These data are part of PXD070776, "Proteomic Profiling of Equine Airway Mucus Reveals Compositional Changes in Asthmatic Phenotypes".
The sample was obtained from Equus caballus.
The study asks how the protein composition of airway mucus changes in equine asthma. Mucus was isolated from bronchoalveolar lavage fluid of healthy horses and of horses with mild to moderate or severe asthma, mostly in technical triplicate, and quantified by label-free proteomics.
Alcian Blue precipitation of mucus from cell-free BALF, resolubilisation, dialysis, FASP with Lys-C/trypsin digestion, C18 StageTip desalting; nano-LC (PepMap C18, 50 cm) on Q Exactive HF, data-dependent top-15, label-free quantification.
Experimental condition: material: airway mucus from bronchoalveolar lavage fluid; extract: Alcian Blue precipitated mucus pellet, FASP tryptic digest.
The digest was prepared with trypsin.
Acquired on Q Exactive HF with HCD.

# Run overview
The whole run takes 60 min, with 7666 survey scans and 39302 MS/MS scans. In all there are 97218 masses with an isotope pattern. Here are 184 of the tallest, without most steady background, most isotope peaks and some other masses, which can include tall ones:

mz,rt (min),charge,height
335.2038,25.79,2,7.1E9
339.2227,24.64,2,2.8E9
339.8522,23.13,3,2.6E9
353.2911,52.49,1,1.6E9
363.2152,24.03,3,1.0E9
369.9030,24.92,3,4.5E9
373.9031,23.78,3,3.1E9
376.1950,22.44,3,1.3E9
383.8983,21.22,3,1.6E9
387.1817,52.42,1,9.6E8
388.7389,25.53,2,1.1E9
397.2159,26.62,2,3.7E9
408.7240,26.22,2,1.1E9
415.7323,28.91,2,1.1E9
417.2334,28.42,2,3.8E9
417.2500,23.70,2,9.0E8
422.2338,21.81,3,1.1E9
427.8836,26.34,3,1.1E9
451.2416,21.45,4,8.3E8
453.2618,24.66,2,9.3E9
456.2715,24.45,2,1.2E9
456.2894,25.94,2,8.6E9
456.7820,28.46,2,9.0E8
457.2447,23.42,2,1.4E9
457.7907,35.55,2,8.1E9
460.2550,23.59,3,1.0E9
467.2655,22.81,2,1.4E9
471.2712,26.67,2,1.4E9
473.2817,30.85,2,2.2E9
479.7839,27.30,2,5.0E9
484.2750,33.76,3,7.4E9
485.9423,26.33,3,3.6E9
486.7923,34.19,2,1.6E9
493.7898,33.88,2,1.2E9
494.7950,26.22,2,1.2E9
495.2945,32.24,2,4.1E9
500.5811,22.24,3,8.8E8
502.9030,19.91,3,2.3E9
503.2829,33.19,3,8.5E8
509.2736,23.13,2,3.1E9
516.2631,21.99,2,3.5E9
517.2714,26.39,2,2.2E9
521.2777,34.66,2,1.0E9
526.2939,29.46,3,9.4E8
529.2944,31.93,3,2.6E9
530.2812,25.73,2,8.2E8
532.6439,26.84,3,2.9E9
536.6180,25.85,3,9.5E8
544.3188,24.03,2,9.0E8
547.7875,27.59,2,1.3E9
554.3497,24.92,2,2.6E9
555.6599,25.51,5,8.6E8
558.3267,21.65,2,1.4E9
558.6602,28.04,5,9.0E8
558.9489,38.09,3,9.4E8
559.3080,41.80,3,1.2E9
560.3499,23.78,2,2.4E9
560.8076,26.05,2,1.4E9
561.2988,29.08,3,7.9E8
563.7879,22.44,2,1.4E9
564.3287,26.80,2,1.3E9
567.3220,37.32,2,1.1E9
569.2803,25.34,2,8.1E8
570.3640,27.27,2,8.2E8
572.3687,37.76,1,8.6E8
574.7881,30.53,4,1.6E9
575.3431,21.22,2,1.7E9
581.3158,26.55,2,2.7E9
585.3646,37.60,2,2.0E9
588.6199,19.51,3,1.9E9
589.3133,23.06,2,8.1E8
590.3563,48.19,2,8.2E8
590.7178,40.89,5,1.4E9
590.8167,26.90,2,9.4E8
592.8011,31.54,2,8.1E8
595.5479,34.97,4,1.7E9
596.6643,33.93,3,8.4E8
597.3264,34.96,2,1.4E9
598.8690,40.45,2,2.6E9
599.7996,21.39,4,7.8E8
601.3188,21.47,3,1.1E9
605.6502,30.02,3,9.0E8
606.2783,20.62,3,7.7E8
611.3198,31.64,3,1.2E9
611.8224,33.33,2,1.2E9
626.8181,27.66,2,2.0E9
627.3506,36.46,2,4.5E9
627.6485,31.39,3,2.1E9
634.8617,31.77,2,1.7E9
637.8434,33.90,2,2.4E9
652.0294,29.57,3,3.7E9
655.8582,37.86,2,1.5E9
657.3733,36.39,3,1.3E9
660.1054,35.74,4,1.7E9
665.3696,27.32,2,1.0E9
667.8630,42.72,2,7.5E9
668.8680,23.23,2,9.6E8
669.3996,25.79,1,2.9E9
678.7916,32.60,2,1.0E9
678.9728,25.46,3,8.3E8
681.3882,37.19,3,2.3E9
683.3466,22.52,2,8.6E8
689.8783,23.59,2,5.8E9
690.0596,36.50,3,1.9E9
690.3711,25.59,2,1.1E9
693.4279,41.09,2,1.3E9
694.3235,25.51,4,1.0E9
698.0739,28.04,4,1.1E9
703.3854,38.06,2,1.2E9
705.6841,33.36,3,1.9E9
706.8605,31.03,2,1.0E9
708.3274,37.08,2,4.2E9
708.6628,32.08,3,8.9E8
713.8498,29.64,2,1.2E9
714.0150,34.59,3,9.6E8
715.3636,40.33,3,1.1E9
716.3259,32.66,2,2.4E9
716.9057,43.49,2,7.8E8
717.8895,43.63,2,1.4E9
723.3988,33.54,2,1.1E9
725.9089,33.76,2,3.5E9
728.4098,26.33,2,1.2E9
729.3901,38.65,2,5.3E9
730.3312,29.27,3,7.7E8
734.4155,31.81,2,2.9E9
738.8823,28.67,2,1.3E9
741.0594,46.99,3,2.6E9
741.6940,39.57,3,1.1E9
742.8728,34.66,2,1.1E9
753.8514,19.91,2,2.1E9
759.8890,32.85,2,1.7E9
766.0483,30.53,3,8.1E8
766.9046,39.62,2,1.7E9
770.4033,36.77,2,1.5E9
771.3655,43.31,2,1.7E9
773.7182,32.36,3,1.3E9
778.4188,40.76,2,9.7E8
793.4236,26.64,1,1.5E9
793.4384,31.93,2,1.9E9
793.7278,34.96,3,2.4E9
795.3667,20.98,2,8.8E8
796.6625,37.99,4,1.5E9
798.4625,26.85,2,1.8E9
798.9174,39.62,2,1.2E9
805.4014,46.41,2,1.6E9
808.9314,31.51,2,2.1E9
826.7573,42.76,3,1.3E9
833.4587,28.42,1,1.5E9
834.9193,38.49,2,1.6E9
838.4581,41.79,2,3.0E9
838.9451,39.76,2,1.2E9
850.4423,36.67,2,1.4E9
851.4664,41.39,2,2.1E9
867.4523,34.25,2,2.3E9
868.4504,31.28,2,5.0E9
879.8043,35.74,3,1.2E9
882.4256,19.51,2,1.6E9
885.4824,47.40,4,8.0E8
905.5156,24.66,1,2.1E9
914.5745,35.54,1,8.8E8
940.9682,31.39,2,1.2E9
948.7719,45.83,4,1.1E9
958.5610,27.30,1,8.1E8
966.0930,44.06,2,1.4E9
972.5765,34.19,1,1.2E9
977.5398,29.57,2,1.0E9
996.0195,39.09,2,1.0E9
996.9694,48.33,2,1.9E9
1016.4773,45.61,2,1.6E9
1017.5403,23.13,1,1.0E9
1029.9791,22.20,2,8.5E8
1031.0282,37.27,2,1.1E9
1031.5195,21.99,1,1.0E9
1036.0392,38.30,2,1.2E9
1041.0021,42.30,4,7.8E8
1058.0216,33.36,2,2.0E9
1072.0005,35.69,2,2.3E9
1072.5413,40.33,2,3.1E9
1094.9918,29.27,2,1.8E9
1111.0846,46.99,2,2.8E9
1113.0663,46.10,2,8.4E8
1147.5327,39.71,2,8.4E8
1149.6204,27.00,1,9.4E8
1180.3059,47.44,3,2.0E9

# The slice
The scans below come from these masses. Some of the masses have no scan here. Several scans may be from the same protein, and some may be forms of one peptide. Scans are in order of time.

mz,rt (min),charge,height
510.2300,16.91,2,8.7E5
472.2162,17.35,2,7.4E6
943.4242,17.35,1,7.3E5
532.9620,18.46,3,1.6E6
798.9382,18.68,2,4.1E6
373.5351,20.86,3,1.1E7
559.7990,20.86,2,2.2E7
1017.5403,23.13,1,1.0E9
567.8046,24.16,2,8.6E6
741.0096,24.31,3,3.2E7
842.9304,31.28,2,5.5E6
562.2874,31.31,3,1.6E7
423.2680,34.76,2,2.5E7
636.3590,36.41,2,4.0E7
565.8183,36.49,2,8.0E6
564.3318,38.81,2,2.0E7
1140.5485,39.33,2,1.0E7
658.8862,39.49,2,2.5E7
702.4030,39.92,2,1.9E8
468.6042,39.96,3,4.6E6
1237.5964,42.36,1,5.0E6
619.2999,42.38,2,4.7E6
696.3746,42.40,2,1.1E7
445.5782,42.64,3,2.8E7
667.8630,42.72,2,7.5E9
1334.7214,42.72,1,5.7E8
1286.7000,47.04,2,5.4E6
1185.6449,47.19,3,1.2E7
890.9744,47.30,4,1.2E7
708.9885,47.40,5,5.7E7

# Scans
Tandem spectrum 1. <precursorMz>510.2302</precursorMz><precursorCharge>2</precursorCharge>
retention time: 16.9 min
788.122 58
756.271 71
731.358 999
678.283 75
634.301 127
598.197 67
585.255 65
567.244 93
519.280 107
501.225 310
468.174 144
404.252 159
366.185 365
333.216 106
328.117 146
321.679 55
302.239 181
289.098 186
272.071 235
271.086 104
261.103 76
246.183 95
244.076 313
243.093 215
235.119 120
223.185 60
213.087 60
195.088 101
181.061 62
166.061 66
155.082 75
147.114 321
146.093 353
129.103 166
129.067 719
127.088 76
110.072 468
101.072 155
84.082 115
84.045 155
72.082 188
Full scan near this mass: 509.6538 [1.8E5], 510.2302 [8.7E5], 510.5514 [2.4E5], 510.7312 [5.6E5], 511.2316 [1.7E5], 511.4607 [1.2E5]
Putative IDs:
  QC(+57.02)PDDASVK, probability 99%
Protein: Ig-like domain-containing protein (A0A9L0SDG9)
Peak annotations: {"147.11": "y1", "246.18": "y2", "333.22": "y3", "404.25": "y4", "519.28": "y5", "731.36": "y7", "366.19": "y7++", "289.10": "b2", "129.10": "y1-H2O", "271.09": "b2-H2O", "272.07": "b2-NH3", "598.20": "b5-H2O", "756.27": "b7-H2O", "101.07": "a1", "261.10": "a2", "501.23": "prec-H2O++", "213.09": "int PD", "328.12": "int PDD", "585.26": "int PDDASV", "72.08": "immonium V", "84.05": "immonium Q-NH3", "84.08": "immonium K-NH3"}

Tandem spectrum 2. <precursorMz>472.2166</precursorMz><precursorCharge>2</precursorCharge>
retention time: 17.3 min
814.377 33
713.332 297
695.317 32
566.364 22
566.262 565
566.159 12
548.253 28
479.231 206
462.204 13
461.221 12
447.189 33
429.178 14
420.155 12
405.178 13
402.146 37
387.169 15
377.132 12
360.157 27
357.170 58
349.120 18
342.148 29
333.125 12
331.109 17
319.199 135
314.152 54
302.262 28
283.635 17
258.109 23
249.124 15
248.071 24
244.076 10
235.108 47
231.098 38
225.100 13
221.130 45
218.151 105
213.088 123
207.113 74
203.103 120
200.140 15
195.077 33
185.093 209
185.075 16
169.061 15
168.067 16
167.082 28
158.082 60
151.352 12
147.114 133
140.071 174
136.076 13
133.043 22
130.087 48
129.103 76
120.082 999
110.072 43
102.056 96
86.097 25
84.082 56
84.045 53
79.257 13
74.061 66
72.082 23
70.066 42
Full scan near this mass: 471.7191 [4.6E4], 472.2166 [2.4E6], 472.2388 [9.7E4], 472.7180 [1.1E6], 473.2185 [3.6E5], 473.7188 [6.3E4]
Putative IDs:
  ETFSC(+57.02)TAK, probability 99%
Protein: Ig-like domain-containing protein (A0A9L0SDG9)
Peak annotations: {"147.11": "y1", "218.15": "y2", "319.20": "y3", "479.23": "y4", "566.26": "y5", "283.64": "y5++", "713.33": "y6", "357.17": "y6++", "814.38": "y7", "231.10": "b2", "129.10": "y1-H2O", "130.09": "y1-NH3", "200.14": "y2-H2O", "461.22": "y4-H2O", "462.20": "y4-NH3", "548.25": "y5-H2O", "695.32": "y6-H2O", "213.09": "b2-H2O", "360.16": "b3-H2O", "447.19": "b4-H2O", "102.06": "a1", "203.10": "a2", "207.11": "int FS-CO", "221.13": "int TF-CO", "235.11": "int FS", "248.07": "int SC(+57.02)", "249.12": "int TF", "331.11": "int SC(+57.02)T-H2O", "333.13": "int C(+57.02)TA", "349.12": "int SC(+57.02)T", "420.16": "int SC(+57.02)TA", "74.06": "immonium T", "84.05": "immonium E-H2O", "84.08": "immonium K-NH3", "120.08": "immonium F", "133.04": "immonium C(cam)"}

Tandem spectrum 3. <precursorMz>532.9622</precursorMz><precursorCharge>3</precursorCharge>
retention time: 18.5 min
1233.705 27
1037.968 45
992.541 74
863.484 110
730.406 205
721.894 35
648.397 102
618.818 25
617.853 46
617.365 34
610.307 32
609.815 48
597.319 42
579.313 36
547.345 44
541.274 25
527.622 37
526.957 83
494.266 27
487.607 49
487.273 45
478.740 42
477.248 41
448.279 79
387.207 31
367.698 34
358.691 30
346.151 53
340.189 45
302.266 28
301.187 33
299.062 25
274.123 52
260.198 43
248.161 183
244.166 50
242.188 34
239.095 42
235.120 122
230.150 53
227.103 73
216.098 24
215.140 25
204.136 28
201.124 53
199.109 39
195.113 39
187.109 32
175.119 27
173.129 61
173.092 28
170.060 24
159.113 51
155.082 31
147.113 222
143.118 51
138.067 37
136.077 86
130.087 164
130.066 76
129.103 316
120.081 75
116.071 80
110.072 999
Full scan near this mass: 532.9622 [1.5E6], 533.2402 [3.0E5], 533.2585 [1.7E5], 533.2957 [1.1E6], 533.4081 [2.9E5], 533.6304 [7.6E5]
Putative IDs:
  HPELKESQTVSITK, probability 99%
Protein: Ig-like domain-containing protein (A0A9L0SDG9)
Peak annotations: {"147.11": "y1", "248.16": "y2", "448.28": "y4", "547.35": "y5", "648.40": "y6", "863.48": "y8", "992.54": "y9", "1233.71": "y11", "617.37": "y11++", "730.41": "y13++", "487.27": "y13+++", "235.12": "b2", "477.25": "b4", "367.70": "b6++", "618.82": "b11++", "129.10": "y1-H2O", "130.09": "y1-NH3", "230.15": "y2-H2O", "116.07": "y2-NH3++", "721.89": "y13-NH3++", "346.15": "b3-H2O", "358.69": "b6-H2O++", "609.82": "b11-H2O++", "610.31": "b11-NH3++", "526.96": "prec-H2O+++", "159.11": "int VS-CO", "173.13": "int TV-CO", "187.11": "int VS", "199.11": "int PE-CO", "201.12": "int TV", "215.14": "int IT", "216.10": "int SQ", "227.10": "int PE", "242.19": "int LK", "340.19": "int PEL", "110.07": "immonium H", "487.61": "y13+++ iso1"}

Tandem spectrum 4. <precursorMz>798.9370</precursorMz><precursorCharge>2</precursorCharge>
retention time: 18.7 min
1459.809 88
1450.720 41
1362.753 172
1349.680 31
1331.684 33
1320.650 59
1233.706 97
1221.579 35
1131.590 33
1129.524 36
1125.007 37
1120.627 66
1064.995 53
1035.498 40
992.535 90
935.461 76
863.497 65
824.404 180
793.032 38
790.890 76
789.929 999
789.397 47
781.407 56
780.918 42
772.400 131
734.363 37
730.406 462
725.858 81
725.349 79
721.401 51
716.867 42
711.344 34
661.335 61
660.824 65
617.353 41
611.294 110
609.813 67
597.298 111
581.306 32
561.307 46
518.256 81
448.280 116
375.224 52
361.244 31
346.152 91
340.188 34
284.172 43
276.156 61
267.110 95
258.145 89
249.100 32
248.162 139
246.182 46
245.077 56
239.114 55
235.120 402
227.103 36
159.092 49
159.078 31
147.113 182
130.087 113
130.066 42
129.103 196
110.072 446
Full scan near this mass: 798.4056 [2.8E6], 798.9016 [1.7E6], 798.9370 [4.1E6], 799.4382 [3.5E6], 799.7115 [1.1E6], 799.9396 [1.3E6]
Same neutral mass as scan 3, in a different charge state and at about the same time. Shared peaks include scan 3's y1, y2, y4, y8, y9, y11, y11++ and y13++.
Putative IDs:
  HPELKESQTVSITK, probability 99%
Protein: Ig-like domain-containing protein (A0A9L0SDG9)
Peak annotations: {"147.11": "y1", "248.16": "y2", "361.24": "y3", "448.28": "y4", "863.50": "y8", "992.54": "y9", "1120.63": "y10", "1233.71": "y11", "617.35": "y11++", "1362.75": "y12", "1459.81": "y13", "730.41": "y13++", "235.12": "b2", "129.10": "y1-H2O", "130.09": "y1-NH3", "721.40": "y13-H2O++", "346.15": "b3-H2O", "1131.59": "b10-H2O", "609.81": "b11-H2O++", "1331.68": "b12-H2O", "716.87": "b13-H2O++", "789.93": "prec-H2O++", "227.10": "int PE", "258.15": "int KE", "340.19": "int PEL", "110.07": "immonium H"}

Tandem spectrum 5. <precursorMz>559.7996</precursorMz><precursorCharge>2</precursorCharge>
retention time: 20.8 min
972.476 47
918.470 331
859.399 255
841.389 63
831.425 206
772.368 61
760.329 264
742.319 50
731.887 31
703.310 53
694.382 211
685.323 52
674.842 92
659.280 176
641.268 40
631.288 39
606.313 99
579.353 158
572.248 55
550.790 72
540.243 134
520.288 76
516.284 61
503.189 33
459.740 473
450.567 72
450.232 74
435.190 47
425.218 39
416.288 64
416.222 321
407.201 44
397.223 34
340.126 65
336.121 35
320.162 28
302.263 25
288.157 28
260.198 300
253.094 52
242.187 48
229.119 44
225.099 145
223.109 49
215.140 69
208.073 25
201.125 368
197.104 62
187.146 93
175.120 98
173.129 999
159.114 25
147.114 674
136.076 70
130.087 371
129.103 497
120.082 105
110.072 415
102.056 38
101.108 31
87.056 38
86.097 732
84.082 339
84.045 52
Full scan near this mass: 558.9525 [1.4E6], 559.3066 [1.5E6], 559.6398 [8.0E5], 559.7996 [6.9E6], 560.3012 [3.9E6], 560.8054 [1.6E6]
Putative IDs:
  SLSHDYGVLK, probability 99%
Protein: Peroxiredoxin-2 (PRDX2, F7BFT1)
Peak annotations: {"147.11": "y1", "260.20": "y2", "416.29": "y4", "579.35": "y5", "694.38": "y6", "416.22": "y7++", "918.47": "y8", "459.74": "y8++", "516.28": "y9++", "201.13": "b2", "288.16": "b3", "425.22": "b4", "540.24": "b5", "703.31": "b6", "760.33": "b7", "859.40": "b8", "972.48": "b9", "129.10": "y1-H2O", "130.09": "y1-NH3", "242.19": "y2-H2O", "407.20": "b4-H2O", "742.32": "b7-H2O", "841.39": "b8-H2O", "173.13": "a2", "397.22": "a4", "550.79": "prec-H2O++", "197.10": "int SH-CO", "225.10": "int SH", "253.09": "int HD", "320.16": "int YGV", "336.12": "int DYG", "340.13": "int SHD", "435.19": "int DYGV", "503.19": "int SHDY", "84.08": "immonium K-NH3", "86.10": "immonium L/I", "101.11": "immonium K", "110.07": "immonium H", "136.08": "immonium Y"}

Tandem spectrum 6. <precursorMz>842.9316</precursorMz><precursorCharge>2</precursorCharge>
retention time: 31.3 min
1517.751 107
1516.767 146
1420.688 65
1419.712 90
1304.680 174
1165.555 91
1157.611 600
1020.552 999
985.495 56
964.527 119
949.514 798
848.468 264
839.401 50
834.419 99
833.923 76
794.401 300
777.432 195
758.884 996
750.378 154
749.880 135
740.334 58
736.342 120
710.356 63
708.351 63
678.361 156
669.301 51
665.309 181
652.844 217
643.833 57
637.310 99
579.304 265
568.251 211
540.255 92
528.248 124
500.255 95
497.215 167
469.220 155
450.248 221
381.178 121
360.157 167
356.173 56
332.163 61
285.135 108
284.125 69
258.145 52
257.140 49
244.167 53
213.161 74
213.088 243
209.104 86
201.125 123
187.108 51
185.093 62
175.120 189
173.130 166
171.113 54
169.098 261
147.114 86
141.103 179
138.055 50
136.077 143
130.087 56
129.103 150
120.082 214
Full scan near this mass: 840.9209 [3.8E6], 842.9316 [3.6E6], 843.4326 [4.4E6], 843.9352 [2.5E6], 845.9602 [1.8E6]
Putative IDs:
  PAPDFHATAVVEGAFR, probability 99%
Protein: Peroxiredoxin-2 (PRDX2, F7BFT1)
Peak annotations: {"175.12": "y1", "450.25": "y4", "678.36": "y6", "777.43": "y7", "848.47": "y8", "949.51": "y9", "1020.55": "y10", "1157.61": "y11", "579.30": "y11++", "1304.68": "y12", "652.84": "y12++", "1419.71": "y13", "710.36": "y13++", "1516.77": "y14", "758.88": "y14++", "794.40": "y15++", "169.10": "b2", "381.18": "b4", "528.25": "b5", "665.31": "b6", "736.34": "b7", "643.83": "y12-H2O++", "749.88": "y14-H2O++", "750.38": "y14-NH3++", "141.10": "a2", "500.26": "a5", "637.31": "a6", "708.35": "a7", "833.92": "prec-H2O++", "834.42": "prec-NH3++", "171.11": "int AV", "185.09": "int PD-CO", "209.10": "int HA", "213.09": "int PD", "257.14": "int FH-CO", "284.13": "int APD", "285.14": "int FH", "356.17": "int FHA", "360.16": "int PDF", "497.22": "int PDFH", "568.25": "int PDFHA", "669.30": "int PDFHAT", "120.08": "immonium F"}

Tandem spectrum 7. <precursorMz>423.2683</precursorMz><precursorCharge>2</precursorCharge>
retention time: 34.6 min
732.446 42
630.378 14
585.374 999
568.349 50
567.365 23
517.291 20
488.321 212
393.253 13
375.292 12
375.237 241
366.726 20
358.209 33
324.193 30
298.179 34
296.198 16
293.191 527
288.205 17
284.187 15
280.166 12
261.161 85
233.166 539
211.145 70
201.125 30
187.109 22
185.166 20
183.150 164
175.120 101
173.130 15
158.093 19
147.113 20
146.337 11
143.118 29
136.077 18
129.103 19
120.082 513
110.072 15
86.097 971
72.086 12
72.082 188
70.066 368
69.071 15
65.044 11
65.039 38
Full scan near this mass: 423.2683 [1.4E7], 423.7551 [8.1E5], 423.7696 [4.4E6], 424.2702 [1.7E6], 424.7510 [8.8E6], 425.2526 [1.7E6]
Putative IDs:
  IFPLSLR, probability 99%
Protein: Ig-like domain-containing protein (A0A9L0SDG9)
Peak annotations: {"175.12": "y1", "288.21": "y2", "375.24": "y3", "488.32": "y4", "585.37": "y5", "293.19": "y5++", "732.45": "y6", "366.73": "y6++", "261.16": "b2", "158.09": "y1-NH3", "567.37": "y5-H2O", "568.35": "y5-NH3", "284.19": "y5-H2O++", "233.17": "a2", "173.13": "int LS-CO", "183.15": "int PL-CO", "201.13": "int LS", "211.15": "int PL", "280.17": "int PLS-H2O", "298.18": "int PLS", "70.07": "immonium P", "86.10": "immonium L/I", "120.08": "immonium F"}

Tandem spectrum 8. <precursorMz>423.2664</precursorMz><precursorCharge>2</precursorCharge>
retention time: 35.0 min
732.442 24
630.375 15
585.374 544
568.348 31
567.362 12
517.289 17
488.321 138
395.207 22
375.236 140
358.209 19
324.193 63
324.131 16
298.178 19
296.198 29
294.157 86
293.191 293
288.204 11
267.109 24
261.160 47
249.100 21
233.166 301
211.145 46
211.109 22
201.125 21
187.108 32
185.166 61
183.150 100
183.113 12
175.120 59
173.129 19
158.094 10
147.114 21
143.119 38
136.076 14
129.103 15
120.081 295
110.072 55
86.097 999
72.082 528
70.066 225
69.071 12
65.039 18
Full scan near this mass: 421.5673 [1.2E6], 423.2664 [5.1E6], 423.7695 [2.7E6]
The same precursor as scan 7 and at about the same time. Recurring here: that scan's b2, y1, y2, y3, y4, y5, y5++ and y6.
Putative IDs:
  IFPLSLR, probability 99%
Protein: Ig-like domain-containing protein (A0A9L0SDG9)
Peak annotations: {"175.12": "y1", "288.20": "y2", "375.24": "y3", "488.32": "y4", "585.37": "y5", "293.19": "y5++", "732.44": "y6", "261.16": "b2", "158.09": "y1-NH3", "567.36": "y5-H2O", "568.35": "y5-NH3", "233.17": "a2", "173.13": "int LS-CO", "183.11": "int LS-H2O", "183.15": "int PL-CO", "201.13": "int LS", "211.15": "int PL", "298.18": "int PLS", "70.07": "immonium P", "86.10": "immonium L/I", "120.08": "immonium F"}

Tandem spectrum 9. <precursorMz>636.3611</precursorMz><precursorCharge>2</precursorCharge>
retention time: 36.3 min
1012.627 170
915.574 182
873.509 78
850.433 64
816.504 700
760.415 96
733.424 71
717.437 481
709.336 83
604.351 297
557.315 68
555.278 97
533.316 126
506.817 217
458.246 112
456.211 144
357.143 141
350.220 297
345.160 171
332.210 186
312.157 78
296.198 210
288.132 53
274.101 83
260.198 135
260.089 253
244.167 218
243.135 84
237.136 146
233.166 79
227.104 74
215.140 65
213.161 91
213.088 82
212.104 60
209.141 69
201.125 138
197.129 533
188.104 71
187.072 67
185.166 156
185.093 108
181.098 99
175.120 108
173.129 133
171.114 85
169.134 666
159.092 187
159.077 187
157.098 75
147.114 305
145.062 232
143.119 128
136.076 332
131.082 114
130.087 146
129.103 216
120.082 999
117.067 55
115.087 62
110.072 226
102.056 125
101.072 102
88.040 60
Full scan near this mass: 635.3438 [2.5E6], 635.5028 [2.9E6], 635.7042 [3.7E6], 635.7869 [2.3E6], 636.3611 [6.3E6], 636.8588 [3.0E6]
Putative IDs:
  SGDPVVIAC(+57.02)LIK, probability 99%
Protein: Ig-like domain-containing protein (A0A9L0SDG9)
Peak annotations: {"147.11": "y1", "260.20": "y2", "533.32": "y4", "604.35": "y5", "717.44": "y6", "816.50": "y7", "915.57": "y8", "1012.63": "y9", "506.82": "y9++", "145.06": "b2", "260.09": "b3", "357.14": "b4", "456.21": "b5", "555.28": "b6", "129.10": "y1-H2O", "130.09": "y1-NH3", "117.07": "a2", "296.20": "int PVV", "312.16": "int DPV", "345.16": "int IAC(+57.02)", "458.25": "int IAC(+57.02)L", "88.04": "immonium D"}

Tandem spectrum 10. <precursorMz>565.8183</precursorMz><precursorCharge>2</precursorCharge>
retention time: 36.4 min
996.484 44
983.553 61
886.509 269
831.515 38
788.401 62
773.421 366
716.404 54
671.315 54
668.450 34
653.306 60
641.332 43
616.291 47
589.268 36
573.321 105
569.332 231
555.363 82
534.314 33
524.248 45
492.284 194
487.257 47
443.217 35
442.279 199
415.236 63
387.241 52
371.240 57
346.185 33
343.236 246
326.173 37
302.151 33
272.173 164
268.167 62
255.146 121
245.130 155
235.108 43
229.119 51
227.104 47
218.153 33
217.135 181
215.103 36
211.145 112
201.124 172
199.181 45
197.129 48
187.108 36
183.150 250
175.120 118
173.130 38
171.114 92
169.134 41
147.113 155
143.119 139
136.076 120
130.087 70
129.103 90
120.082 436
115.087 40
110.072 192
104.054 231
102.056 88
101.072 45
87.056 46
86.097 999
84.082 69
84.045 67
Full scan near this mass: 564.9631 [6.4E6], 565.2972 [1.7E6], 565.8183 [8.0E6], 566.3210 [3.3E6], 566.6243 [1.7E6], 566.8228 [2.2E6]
Putative IDs:
  FPLGFPEPVK, probability 99%
Protein: Ig-like domain-containing protein (A0A9L0SDG9)
Peak annotations: {"147.11": "y1", "343.24": "y3", "569.33": "y5", "716.40": "y6", "773.42": "y7", "886.51": "y8", "983.55": "y9", "492.28": "y9++", "245.13": "b2", "415.24": "b4", "788.40": "b7", "129.10": "y1-H2O", "130.09": "y1-NH3", "217.14": "a2", "387.24": "a4", "143.12": "int LG-CO", "169.13": "int PV-CO", "171.11": "int LG", "183.15": "int PL-CO", "197.13": "int PV", "211.15": "int PL", "227.10": "int PE", "268.17": "int PLG", "302.15": "int GFP", "326.17": "int EPV", "641.33": "int PLGFPE", "84.05": "immonium E-H2O", "84.08": "immonium K-NH3", "86.10": "immonium L/I", "102.06": "immonium E", "120.08": "immonium F"}

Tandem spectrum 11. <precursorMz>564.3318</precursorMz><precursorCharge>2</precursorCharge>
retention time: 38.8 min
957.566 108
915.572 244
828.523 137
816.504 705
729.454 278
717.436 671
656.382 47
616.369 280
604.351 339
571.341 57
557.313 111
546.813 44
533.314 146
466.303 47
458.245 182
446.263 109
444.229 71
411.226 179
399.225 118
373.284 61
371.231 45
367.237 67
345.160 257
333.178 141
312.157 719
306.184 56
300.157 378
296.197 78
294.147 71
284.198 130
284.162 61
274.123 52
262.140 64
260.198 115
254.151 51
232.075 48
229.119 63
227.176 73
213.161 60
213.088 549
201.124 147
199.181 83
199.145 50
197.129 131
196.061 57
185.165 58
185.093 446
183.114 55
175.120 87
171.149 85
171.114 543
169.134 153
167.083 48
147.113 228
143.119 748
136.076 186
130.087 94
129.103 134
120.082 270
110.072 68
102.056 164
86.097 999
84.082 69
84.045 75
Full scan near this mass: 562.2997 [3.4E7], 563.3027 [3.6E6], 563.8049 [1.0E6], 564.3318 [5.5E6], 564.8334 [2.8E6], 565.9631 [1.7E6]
Relative to scan 9, this peptide measures about 144.06 Da lighter. Shared peaks include scan 9's y1, y2, y4, y5, y6, y7 and y8. Moved by the same mass: that scan's b4 to 213.09 (b2 here), b5 to 312.16 (b3 here), b6 to 411.23 (b4 here).
Putative IDs:
  DPVVIAC(+57.02)LIK, probability 99%
Protein: Ig-like domain-containing protein (A0A9L0SDG9)
Peak annotations: {"147.11": "y1", "260.20": "y2", "373.28": "y3", "533.31": "y4", "604.35": "y5", "717.44": "y6", "816.50": "y7", "915.57": "y8", "213.09": "b2", "312.16": "b3", "411.23": "b4", "129.10": "y1-H2O", "130.09": "y1-NH3", "294.15": "b3-H2O", "185.09": "a2", "284.16": "a3", "169.13": "int PV-CO", "171.15": "int VV-CO", "185.17": "int VI-CO", "197.13": "int PV", "199.15": "int VV", "199.18": "int LI-CO", "213.16": "int VI", "227.18": "int LI", "232.08": "int AC(+57.02)", "274.12": "int C(+57.02)L", "284.20": "int VIA", "296.20": "int PVV", "345.16": "int IAC(+57.02)", "444.23": "int VIAC(+57.02)", "458.25": "int IAC(+57.02)L", "84.08": "immonium K-NH3", "86.10": "immonium L/I"}

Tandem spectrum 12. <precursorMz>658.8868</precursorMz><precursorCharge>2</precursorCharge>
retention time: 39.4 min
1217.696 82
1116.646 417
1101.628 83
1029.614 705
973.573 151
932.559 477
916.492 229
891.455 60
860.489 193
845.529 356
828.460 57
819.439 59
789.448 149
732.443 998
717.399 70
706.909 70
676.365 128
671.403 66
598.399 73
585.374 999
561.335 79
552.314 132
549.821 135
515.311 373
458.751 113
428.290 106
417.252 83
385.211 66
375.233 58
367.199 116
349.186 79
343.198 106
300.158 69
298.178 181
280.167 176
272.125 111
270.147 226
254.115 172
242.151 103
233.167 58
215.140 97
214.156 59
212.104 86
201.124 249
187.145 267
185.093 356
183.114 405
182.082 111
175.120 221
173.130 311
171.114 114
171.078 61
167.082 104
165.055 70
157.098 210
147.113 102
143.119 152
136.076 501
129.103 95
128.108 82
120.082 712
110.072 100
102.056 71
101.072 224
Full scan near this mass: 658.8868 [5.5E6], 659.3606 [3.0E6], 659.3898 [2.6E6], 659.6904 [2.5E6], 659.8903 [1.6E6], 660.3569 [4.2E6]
Compared with scan 7, this peptide measures about 471.24 Da heavier. The peaks in common include scan 7's y1, y3, y5 and y6.
Putative IDs:
  VTSPSIFPLSLR, probability 99%
Protein: Ig-like domain-containing protein (A0A9L0SDG9)
Peak annotations: {"175.12": "y1", "375.23": "y3", "585.37": "y5", "732.44": "y6", "845.53": "y7", "932.56": "y8", "1029.61": "y9", "515.31": "y9++", "1116.65": "y10", "1217.70": "y11", "201.12": "b2", "385.21": "b4", "549.82": "y10-H2O++", "183.11": "b2-H2O", "270.15": "b3-H2O", "367.20": "b4-H2O", "173.13": "a2", "157.10": "int SP-CO", "167.08": "int SP-H2O", "185.09": "int SP", "254.12": "int SPS-H2O", "272.13": "int SPS", "280.17": "int PSI-H2O", "298.18": "int PSI", "120.08": "immonium F"}

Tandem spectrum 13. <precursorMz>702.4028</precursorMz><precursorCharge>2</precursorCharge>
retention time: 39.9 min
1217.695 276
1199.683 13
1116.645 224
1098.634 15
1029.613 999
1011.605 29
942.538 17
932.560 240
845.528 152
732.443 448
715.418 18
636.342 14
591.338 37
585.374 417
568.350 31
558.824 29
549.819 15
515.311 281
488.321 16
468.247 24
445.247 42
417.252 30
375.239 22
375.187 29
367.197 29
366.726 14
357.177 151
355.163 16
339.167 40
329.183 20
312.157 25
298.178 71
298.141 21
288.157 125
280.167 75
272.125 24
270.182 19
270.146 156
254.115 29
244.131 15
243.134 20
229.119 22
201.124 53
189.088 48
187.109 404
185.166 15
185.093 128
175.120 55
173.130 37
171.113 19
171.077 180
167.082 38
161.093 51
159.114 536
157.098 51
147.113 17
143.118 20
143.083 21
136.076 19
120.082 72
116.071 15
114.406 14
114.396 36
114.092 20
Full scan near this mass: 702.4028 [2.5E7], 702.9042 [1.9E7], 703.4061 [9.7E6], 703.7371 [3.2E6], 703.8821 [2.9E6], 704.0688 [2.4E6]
Compared with scan 12, the neutral mass is about 87.03 Da heavier. The peaks in common include scan 12's y5, y6, y7, y8, y9, y9++, y10 and y11. Shifted by that mass: scan 12's b2 to 288.16 (b3 here).
Putative IDs:
  SVTSPSIFPLSLR, probability 99%
Protein: Ig-like domain-containing protein (A0A9L0SDG9)
Peak annotations: {"175.12": "y1", "375.24": "y3", "488.32": "y4", "585.37": "y5", "732.44": "y6", "366.73": "y6++", "845.53": "y7", "932.56": "y8", "1029.61": "y9", "515.31": "y9++", "1116.65": "y10", "558.82": "y10++", "1217.70": "y11", "187.11": "b2", "288.16": "b3", "375.19": "b4", "568.35": "y5-NH3", "715.42": "y6-NH3", "1011.61": "y9-H2O", "1098.63": "y10-H2O", "549.82": "y10-H2O++", "1199.68": "y11-H2O", "270.15": "b3-H2O", "357.18": "b4-H2O", "159.11": "a2", "157.10": "int SP-CO", "161.09": "int TS-CO", "167.08": "int SP-H2O", "171.08": "int TS-H2O", "173.13": "int VT-CO", "185.09": "int SP", "189.09": "int TS", "201.12": "int VT", "254.12": "int SPS-H2O", "272.13": "int SPS", "280.17": "int PSI-H2O", "298.18": "int PSI", "445.25": "int PSIF", "120.08": "immonium F"}

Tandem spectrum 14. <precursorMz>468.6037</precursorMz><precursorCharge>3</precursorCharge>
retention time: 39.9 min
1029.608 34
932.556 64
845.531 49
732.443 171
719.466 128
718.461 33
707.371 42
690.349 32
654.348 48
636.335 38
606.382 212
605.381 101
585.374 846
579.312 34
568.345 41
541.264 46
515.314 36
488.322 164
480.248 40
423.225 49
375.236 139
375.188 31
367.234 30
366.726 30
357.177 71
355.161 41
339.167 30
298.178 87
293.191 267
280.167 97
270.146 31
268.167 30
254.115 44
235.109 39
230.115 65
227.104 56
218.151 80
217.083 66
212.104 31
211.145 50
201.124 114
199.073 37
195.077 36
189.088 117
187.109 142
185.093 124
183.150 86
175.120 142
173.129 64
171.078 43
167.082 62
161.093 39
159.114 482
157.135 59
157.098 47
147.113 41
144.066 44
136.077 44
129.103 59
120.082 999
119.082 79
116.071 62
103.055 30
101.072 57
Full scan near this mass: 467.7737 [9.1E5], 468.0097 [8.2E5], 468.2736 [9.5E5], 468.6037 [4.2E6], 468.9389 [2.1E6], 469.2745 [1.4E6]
Same neutral mass as scan 13, at another charge and at about the same time. Recurring here: that scan's y4, y5, y6, y6++, y7, y8, y9 and y9++.
Putative IDs:
  SVTSPSIFPLSLR, probability 99%
Protein: Ig-like domain-containing protein (A0A9L0SDG9)
Peak annotations: {"175.12": "y1", "375.24": "y3", "488.32": "y4", "585.37": "y5", "293.19": "y5++", "732.44": "y6", "366.73": "y6++", "845.53": "y7", "932.56": "y8", "1029.61": "y9", "515.31": "y9++", "187.11": "b2", "375.19": "b4", "568.35": "y5-NH3", "270.15": "b3-H2O", "357.18": "b4-H2O", "541.26": "b6-H2O", "654.35": "b7-H2O", "159.11": "a2", "157.10": "int SP-CO", "161.09": "int TS-CO", "167.08": "int SP-H2O", "171.08": "int TS-H2O", "173.13": "int VT-CO", "183.15": "int PL-CO", "185.09": "int SP", "189.09": "int TS", "201.12": "int VT", "211.15": "int PL", "280.17": "int PSI-H2O", "298.18": "int PSI", "120.08": "immonium F"}

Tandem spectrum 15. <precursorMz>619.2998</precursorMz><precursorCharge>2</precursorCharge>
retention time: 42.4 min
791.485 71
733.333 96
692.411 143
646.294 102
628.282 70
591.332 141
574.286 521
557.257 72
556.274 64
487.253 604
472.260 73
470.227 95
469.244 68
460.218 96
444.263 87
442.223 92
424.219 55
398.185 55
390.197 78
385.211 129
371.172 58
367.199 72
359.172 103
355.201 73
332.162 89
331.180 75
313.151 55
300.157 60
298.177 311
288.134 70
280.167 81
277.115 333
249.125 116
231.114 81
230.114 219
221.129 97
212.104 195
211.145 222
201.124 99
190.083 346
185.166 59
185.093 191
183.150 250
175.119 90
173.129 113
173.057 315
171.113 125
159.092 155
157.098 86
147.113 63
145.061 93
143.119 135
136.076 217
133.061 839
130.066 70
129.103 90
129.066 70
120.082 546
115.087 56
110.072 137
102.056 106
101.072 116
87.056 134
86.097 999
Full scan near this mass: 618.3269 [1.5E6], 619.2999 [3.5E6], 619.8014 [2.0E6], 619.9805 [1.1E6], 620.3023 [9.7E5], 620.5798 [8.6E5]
Putative IDs:
  GATFTWSPLSGN, probability 99%
Protein: Ig-like domain-containing protein (A0A9L0SDG9)
Peak annotations: {"133.06": "y1", "190.08": "y2", "277.12": "y3", "390.20": "y4", "487.25": "y5", "574.29": "y6", "129.07": "b2", "230.11": "b3", "173.06": "y2-NH3", "469.24": "y5-H2O", "470.23": "y5-NH3", "556.27": "y6-H2O", "557.26": "y6-NH3", "212.10": "b3-H2O", "359.17": "b4-H2O", "460.22": "b5-H2O", "733.33": "b7-H2O", "101.07": "a2", "145.06": "int SG", "157.10": "int SP-CO", "173.13": "int LS-CO", "183.15": "int PL-CO", "185.09": "int SP", "201.12": "int LS", "211.15": "int PL", "221.13": "int TF-CO", "231.11": "int TF-H2O", "249.13": "int TF", "280.17": "int SPL-H2O", "288.13": "int TW", "298.18": "int SPL", "355.20": "int PLSG", "371.17": "int WSP", "385.21": "int SPLS", "86.10": "immonium L/I", "87.06": "immonium N", "120.08": "immonium F", "159.09": "immonium W"}

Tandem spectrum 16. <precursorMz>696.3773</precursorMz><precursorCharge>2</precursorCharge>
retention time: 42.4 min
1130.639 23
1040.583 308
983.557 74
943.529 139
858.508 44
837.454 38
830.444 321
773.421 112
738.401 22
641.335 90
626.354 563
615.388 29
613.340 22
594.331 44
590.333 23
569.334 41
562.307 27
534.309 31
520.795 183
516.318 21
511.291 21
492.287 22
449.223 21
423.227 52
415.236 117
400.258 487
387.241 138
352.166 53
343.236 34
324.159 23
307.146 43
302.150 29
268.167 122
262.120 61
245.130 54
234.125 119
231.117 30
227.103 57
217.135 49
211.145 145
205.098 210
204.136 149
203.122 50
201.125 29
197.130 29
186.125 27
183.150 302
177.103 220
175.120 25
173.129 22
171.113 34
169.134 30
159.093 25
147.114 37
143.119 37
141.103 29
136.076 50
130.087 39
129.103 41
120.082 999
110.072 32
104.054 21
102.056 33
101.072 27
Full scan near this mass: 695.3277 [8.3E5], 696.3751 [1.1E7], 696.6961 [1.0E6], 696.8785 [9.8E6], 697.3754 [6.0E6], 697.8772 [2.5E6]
Putative IDs:
  GFFPLGFPEPVK(+57.02), probability 60%
  GFFPLGFPE(+57.02)PVK, probability 10%
The fragments leave the site open.
Protein: Ig-like domain-containing protein (A0A9L0SDG9), if the peptide is right
Peak annotations (best match): {"204.14": "y1", "400.26": "y3", "626.35": "y5", "773.42": "y6", "830.44": "y7", "943.53": "y8", "1040.58": "y9", "520.80": "y9++", "594.33": "y10++", "205.10": "b2", "352.17": "b3", "449.22": "b4", "562.31": "b5", "186.13": "y1-H2O", "511.29": "y4-H2O", "177.10": "a2", "534.31": "a5", "143.12": "int LG-CO", "169.13": "int PV-CO", "171.11": "int LG", "183.15": "int PL-CO", "197.13": "int PV", "211.15": "int PL", "217.14": "int FP-CO", "227.10": "int PE", "245.13": "int FP", "268.17": "int PLG", "302.15": "int GFP", "324.16": "int PEP", "415.24": "int FPLG", "423.23": "int PEPV", "641.34": "int PLGFPE", "102.06": "immonium E", "120.08": "immonium F"}

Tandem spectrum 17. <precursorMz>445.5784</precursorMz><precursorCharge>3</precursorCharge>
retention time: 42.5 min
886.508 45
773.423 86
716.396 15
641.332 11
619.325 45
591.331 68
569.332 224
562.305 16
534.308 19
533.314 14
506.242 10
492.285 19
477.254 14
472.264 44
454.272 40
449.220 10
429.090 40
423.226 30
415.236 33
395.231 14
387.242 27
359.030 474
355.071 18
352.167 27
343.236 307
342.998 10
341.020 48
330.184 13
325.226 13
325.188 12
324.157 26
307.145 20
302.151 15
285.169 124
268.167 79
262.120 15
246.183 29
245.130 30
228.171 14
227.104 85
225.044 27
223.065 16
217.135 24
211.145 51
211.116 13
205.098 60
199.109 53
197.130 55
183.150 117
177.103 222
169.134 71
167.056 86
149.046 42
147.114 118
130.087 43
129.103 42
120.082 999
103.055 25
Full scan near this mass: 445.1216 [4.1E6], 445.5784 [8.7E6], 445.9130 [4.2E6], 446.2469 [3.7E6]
Relative to scan 10, the neutral mass is about 204.09 Da heavier. The peaks in common include scan 10's y1, y3, y5, y6, y7, y8 and y9++. Shifted by that mass: scan 10's b2 to 449.22 (b4 here), b4 to 619.33 (b6 here).
Putative IDs:
  GFFPLGFPEPVK, probability 99%
Protein: Ig-like domain-containing protein (A0A9L0SDG9)
Peak annotations: {"147.11": "y1", "246.18": "y2", "343.24": "y3", "569.33": "y5", "285.17": "y5++", "716.40": "y6", "773.42": "y7", "886.51": "y8", "492.29": "y9++", "205.10": "b2", "352.17": "b3", "449.22": "b4", "562.31": "b5", "619.33": "b6", "129.10": "y1-H2O", "130.09": "y1-NH3", "228.17": "y2-H2O", "325.23": "y3-H2O", "454.27": "y4-H2O", "177.10": "a2", "534.31": "a5", "591.33": "a6", "169.13": "int PV-CO", "183.15": "int PL-CO", "197.13": "int PV", "199.11": "int PE-CO", "211.15": "int PL", "217.14": "int FP-CO", "227.10": "int PE", "245.13": "int FP", "268.17": "int PLG", "302.15": "int GFP", "324.16": "int PEP", "415.24": "int FPLG", "423.23": "int PEPV", "641.33": "int PLGFPE", "120.08": "immonium F"}

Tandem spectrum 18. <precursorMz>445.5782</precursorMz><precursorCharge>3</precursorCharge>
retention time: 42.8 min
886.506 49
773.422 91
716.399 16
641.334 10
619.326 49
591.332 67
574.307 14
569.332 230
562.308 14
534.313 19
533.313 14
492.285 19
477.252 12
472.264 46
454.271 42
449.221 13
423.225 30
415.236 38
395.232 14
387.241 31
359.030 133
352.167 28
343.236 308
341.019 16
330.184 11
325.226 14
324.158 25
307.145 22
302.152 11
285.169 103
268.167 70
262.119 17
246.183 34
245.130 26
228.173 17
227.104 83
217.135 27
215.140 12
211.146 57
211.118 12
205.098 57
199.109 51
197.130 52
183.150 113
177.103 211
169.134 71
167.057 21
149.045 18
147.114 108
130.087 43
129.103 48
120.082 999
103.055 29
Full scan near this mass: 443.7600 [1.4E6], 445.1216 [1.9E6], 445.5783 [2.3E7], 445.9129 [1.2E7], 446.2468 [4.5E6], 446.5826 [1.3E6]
Same precursor as scan 17 and at about the same time. Recurring here: that scan's y2, y3, y5, y5++, y6, y7, y8 and y9++.
Putative IDs:
  GFFPLGFPEPVK, probability 99%
Protein: Ig-like domain-containing protein (A0A9L0SDG9)
Peak annotations: {"147.11": "y1", "246.18": "y2", "343.24": "y3", "569.33": "y5", "285.17": "y5++", "716.40": "y6", "773.42": "y7", "886.51": "y8", "492.29": "y9++", "205.10": "b2", "352.17": "b3", "449.22": "b4", "562.31": "b5", "619.33": "b6", "129.10": "y1-H2O", "130.09": "y1-NH3", "228.17": "y2-H2O", "325.23": "y3-H2O", "454.27": "y4-H2O", "177.10": "a2", "534.31": "a5", "591.33": "a6", "169.13": "int PV-CO", "183.15": "int PL-CO", "197.13": "int PV", "199.11": "int PE-CO", "211.15": "int PL", "217.14": "int FP-CO", "227.10": "int PE", "245.13": "int FP", "268.17": "int PLG", "302.15": "int GFP", "324.16": "int PEP", "415.24": "int FPLG", "423.23": "int PEPV", "641.33": "int PLGFPE", "120.08": "immonium F"}

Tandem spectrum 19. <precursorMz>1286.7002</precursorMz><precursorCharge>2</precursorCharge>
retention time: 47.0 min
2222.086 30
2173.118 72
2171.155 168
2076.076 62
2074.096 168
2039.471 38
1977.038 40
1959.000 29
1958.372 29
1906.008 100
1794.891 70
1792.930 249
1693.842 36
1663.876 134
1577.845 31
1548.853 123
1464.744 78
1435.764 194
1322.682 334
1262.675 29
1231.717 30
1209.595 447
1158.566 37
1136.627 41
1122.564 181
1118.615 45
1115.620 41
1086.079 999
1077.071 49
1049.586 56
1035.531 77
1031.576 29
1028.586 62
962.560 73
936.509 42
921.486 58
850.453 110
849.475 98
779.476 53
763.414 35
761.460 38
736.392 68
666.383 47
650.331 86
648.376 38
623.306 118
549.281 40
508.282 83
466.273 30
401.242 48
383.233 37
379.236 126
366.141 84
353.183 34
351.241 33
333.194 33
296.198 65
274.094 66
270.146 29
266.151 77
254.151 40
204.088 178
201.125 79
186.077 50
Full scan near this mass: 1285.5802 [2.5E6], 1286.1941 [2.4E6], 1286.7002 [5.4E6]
Putative IDs:
  LSLSPPAIEDLLLSSNASLTC(+57.02)TLR as its M+1 isotope, probability 99%
Protein: Ig-like domain-containing protein (A0A9L0SDG9)
Peak annotations: {"549.28": "y4", "650.33": "y5", "763.41": "y6", "850.45": "y7", "921.49": "y8", "1035.53": "y9", "1122.56": "y10", "1209.60": "y11", "1322.68": "y12", "1435.76": "y13", "1548.85": "y14", "1663.88": "y15", "1792.93": "y16", "1906.01": "y17", "1977.04": "y18", "2074.10": "y19", "2171.16": "y20", "1086.08": "y20++", "201.13": "b2", "401.24": "b4", "666.38": "b7", "779.48": "b8", "1136.63": "b11", "1077.07": "y20-H2O++", "296.20": "b3-H2O", "383.23": "b4-H2O", "648.38": "b7-H2O", "761.46": "b8-H2O", "1118.62": "b11-H2O", "266.15": "int PPA", "353.18": "int SPPA", "379.24": "int PPAI", "508.28": "int PPAIE", "623.31": "int PPAIED"}

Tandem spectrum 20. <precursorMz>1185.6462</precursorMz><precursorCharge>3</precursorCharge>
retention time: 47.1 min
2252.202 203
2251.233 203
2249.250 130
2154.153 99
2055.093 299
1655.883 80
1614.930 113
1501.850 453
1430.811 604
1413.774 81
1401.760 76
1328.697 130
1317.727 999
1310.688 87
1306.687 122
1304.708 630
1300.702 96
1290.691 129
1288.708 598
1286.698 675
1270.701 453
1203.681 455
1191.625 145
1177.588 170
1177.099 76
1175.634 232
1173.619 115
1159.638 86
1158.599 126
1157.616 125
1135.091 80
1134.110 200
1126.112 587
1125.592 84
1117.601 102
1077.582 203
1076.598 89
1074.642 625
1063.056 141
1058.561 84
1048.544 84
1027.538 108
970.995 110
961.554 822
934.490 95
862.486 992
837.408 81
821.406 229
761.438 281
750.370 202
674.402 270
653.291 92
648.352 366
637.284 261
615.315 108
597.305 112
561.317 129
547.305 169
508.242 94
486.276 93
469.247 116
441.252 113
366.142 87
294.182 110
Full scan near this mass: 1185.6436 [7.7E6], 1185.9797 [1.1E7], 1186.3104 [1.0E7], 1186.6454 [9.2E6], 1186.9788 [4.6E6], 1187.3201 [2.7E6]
Putative IDs:
  EPLFQPQVHVLP(+15.99)PPSEELALNELVTLTC(+57.02)LVR, probability 65%
Protein: Ig-like domain-containing protein (A0A9L0SDG9), if the peptide is right
Peak annotations: {"547.31": "y4", "648.35": "y5", "761.44": "y6", "862.49": "y7", "961.55": "y8", "1074.64": "y9", "1203.68": "y10", "1317.73": "y11", "1430.81": "y12", "1501.85": "y13", "1614.93": "y14", "2154.15": "y19", "1077.58": "y19++", "1134.11": "y20++", "615.32": "b5", "1175.63": "b10", "1288.71": "b11", "1401.76": "b12", "971.00": "b17++", "1027.54": "b18++", "1063.06": "b19++", "1300.70": "y11-NH3", "1413.77": "y12-NH3", "1125.59": "y20-NH3++", "469.25": "b4-H2O", "597.31": "b5-H2O", "1157.62": "b10-H2O", "1158.60": "b10-NH3", "1270.70": "b11-H2O", "486.28": "int PLFQ", "561.32": "int PQVHV", "674.40": "int PQVHVL"}

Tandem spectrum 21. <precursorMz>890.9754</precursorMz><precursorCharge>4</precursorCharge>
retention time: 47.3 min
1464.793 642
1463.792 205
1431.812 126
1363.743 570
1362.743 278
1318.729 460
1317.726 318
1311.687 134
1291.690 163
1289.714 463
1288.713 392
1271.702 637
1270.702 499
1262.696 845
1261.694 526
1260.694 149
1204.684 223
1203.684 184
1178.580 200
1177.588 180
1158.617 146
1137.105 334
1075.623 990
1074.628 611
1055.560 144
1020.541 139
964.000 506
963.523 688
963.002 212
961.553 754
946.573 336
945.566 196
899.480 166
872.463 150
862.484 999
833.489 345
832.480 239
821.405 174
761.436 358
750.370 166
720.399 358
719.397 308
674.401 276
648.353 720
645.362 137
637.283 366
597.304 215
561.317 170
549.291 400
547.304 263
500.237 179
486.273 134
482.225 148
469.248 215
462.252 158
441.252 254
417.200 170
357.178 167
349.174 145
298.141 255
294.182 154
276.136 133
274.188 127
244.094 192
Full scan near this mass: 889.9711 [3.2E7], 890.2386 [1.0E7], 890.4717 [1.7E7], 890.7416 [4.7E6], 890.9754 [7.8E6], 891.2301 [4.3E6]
Putative IDs:
  EPLFQPQVHVLPPPSEELALNELVTLTC(+57.02)LVR with a sodium ion in place of a proton (+21.982 Da); the site is not settled, probability 40%
Protein: Ig-like domain-containing protein (A0A9L0SDG9), if the peptide is right
Peak annotations: {"274.19": "y2", "547.30": "y4", "648.35": "y5", "761.44": "y6", "862.48": "y7", "961.55": "y8", "1074.63": "y9", "1203.68": "y10", "1317.73": "y11", "1137.11": "y20++", "1288.71": "b11", "469.25": "b4-H2O", "597.30": "b5-H2O", "1270.70": "b11-H2O", "1464.79": "b13-H2O", "357.18": "int LNE", "486.27": "int PLFQ", "561.32": "int PQVHV", "674.40": "int PQVHVL", "1204.68": "y10 iso1", "1271.70": "b11-H2O iso1", "1289.71": "b11 iso1", "1318.73": "y11 iso1"}

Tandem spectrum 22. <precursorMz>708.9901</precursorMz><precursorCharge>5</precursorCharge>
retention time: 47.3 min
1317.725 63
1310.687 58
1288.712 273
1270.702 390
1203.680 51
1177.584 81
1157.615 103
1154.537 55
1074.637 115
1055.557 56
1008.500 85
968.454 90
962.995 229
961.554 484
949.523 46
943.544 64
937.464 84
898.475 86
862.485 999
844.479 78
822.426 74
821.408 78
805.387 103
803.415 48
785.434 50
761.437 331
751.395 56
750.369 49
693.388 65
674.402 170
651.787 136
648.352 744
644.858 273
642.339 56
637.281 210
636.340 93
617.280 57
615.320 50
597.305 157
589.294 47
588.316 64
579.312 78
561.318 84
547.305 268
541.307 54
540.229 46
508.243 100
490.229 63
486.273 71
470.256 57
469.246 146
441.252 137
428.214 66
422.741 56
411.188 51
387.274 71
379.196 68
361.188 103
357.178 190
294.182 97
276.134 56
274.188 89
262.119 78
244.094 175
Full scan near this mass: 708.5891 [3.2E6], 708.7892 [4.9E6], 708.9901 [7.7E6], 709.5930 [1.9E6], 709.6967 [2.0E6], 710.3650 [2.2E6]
Putative IDs:
  EPLFQPQVHVLPPPSEELALNELVTLTC(+57.02)LVR as its M+2 isotope, probability 98%
Protein: Ig-like domain-containing protein (A0A9L0SDG9)
Peak annotations: {"274.19": "y2", "387.27": "y3", "547.31": "y4", "648.35": "y5", "761.44": "y6", "862.49": "y7", "961.55": "y8", "1074.64": "y9", "1203.68": "y10", "1317.73": "y11", "615.32": "b5", "588.32": "b10++", "1288.71": "b11", "644.86": "b11++", "693.39": "b12++", "898.48": "b16++", "963.00": "b17++", "844.48": "y7-H2O", "422.74": "y7-H2O++", "943.54": "y8-H2O", "469.25": "b4-H2O", "597.31": "b5-H2O", "1157.62": "b10-H2O", "579.31": "b10-H2O++", "1270.70": "b11-H2O", "636.34": "b11-NH3++", "244.09": "int NE", "276.13": "int FQ", "357.18": "int LNE", "379.20": "int PPPS", "411.19": "int PPSE", "428.21": "int ALNE", "486.27": "int PLFQ", "508.24": "int PPPSE", "540.23": "int PPSEE", "561.32": "int PQVHV", "637.28": "int PPPSEE", "674.40": "int PQVHVL"}

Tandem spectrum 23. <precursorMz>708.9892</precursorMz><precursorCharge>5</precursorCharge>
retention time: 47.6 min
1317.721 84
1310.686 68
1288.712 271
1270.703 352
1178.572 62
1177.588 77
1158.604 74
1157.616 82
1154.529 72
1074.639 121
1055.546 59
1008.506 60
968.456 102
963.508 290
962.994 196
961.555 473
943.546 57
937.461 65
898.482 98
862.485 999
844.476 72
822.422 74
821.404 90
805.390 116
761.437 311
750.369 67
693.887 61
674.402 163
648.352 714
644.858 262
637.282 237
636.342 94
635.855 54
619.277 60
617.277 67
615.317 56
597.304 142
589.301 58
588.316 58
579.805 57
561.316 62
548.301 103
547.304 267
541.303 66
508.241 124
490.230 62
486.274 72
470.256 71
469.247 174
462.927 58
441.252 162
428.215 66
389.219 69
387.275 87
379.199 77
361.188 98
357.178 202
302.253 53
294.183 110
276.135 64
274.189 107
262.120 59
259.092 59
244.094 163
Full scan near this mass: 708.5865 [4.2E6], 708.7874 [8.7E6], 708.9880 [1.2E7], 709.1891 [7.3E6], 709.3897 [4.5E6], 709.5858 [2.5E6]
Putative IDs:
  EPLFQPQVHVLPPPSEELALNELVTLTC(+57.02)LVR as its M+2 isotope, probability 85%
Protein: Ig-like domain-containing protein (A0A9L0SDG9)
Peak annotations: {"274.19": "y2", "387.28": "y3", "547.30": "y4", "648.35": "y5", "761.44": "y6", "862.49": "y7", "961.56": "y8", "1074.64": "y9", "1317.72": "y11", "615.32": "b5", "588.32": "b10++", "1288.71": "b11", "644.86": "b11++", "898.48": "b16++", "962.99": "b17++", "844.48": "y7-H2O", "943.55": "y8-H2O", "469.25": "b4-H2O", "597.30": "b5-H2O", "822.42": "b7-H2O", "1157.62": "b10-H2O", "1158.60": "b10-NH3", "579.81": "b10-NH3++", "1270.70": "b11-H2O", "635.86": "b11-H2O++", "636.34": "b11-NH3++", "244.09": "int NE", "259.09": "int EE", "276.14": "int FQ", "357.18": "int LNE", "379.20": "int PPPS", "389.22": "int LFQ", "428.22": "int ALNE", "486.27": "int PLFQ", "508.24": "int PPPSE", "561.32": "int PQVHV", "637.28": "int PPPSEE", "674.40": "int PQVHVL"}

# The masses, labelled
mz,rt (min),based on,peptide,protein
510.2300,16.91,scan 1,QC(+57.02)PDDASVK,Ig-like domain-containing protein (A0A9L0SDG9)
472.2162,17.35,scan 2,ETFSC(+57.02)TAK,Ig-like domain-containing protein (A0A9L0SDG9)
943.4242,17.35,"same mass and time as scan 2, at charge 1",ETFSC(+57.02)TAK,Ig-like domain-containing protein (A0A9L0SDG9)
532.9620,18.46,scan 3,HPELKESQTVSITK,Ig-like domain-containing protein (A0A9L0SDG9)
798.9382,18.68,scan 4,HPELKESQTVSITK,Ig-like domain-containing protein (A0A9L0SDG9)
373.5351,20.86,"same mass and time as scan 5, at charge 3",SLSHDYGVLK,PRDX2
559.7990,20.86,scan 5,SLSHDYGVLK,PRDX2
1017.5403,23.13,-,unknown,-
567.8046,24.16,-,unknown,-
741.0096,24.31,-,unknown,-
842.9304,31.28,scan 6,PAPDFHATAVVEGAFR,PRDX2
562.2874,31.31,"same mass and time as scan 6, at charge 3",PAPDFHATAVVEGAFR,PRDX2
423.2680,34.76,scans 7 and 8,IFPLSLR,Ig-like domain-containing protein (A0A9L0SDG9)
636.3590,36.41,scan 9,SGDPVVIAC(+57.02)LIK,Ig-like domain-containing protein (A0A9L0SDG9)
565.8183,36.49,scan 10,FPLGFPEPVK,Ig-like domain-containing protein (A0A9L0SDG9)
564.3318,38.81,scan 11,DPVVIAC(+57.02)LIK,Ig-like domain-containing protein (A0A9L0SDG9)
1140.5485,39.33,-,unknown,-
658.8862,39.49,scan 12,VTSPSIFPLSLR,Ig-like domain-containing protein (A0A9L0SDG9)
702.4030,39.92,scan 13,SVTSPSIFPLSLR,Ig-like domain-containing protein (A0A9L0SDG9)
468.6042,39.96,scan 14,SVTSPSIFPLSLR,Ig-like domain-containing protein (A0A9L0SDG9)
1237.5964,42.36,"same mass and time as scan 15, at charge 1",GATFTWSPLSGN,Ig-like domain-containing protein (A0A9L0SDG9)
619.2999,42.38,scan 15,GATFTWSPLSGN,Ig-like domain-containing protein (A0A9L0SDG9)
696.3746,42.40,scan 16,GFFPLGFPEPVK(+57.02) (uncertain),"Ig-like domain-containing protein (A0A9L0SDG9), if the peptide is right"
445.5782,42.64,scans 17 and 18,GFFPLGFPEPVK,Ig-like domain-containing protein (A0A9L0SDG9)
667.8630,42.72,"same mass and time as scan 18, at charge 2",GFFPLGFPEPVK,Ig-like domain-containing protein (A0A9L0SDG9)
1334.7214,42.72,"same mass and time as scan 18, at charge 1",GFFPLGFPEPVK,Ig-like domain-containing protein (A0A9L0SDG9)
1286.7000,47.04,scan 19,LSLSPPAIEDLLLSSNASLTC(+57.02)TLR as its M+1 isotope,Ig-like domain-containing protein (A0A9L0SDG9)
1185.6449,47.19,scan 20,EPLFQPQVHVLP(+15.99)PPSEELALNELVTLTC(+57.02)LVR (uncertain),"Ig-like domain-containing protein (A0A9L0SDG9), if the peptide is right"
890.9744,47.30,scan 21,"EPLFQPQVHVLPPPSEELALNELVTLTC(+57.02)LVR, carrying a sodium ion in place of a proton (+21.982 Da) at an undetermined site (only a guess)","Ig-like domain-containing protein (A0A9L0SDG9), if the peptide is right"
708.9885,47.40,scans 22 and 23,EPLFQPQVHVLPPPSEELALNELVTLTC(+57.02)LVR as its M+2 isotope,Ig-like domain-containing protein (A0A9L0SDG9)

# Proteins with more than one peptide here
- Scans 1, 2, 3, 4, 7, 8, 9, 10, 11, 12, 13, 14, 15, 17, 18, 19, 22 and 23: 13 peptides of Ig-like domain-containing protein (A0A9L0SDG9). These scans cover residues 43-55, 59-82, 115-123, 158-181, 188-199, 231-252 and 255-285 of its 385 residues. Scans 16, 20 and 21 may belong here too.
- Scans 5 and 6: 2 peptides of Peroxiredoxin-2 (PRDX2, F7BFT1). These scans cover residues 11-26 and 110-119 of its 230 residues.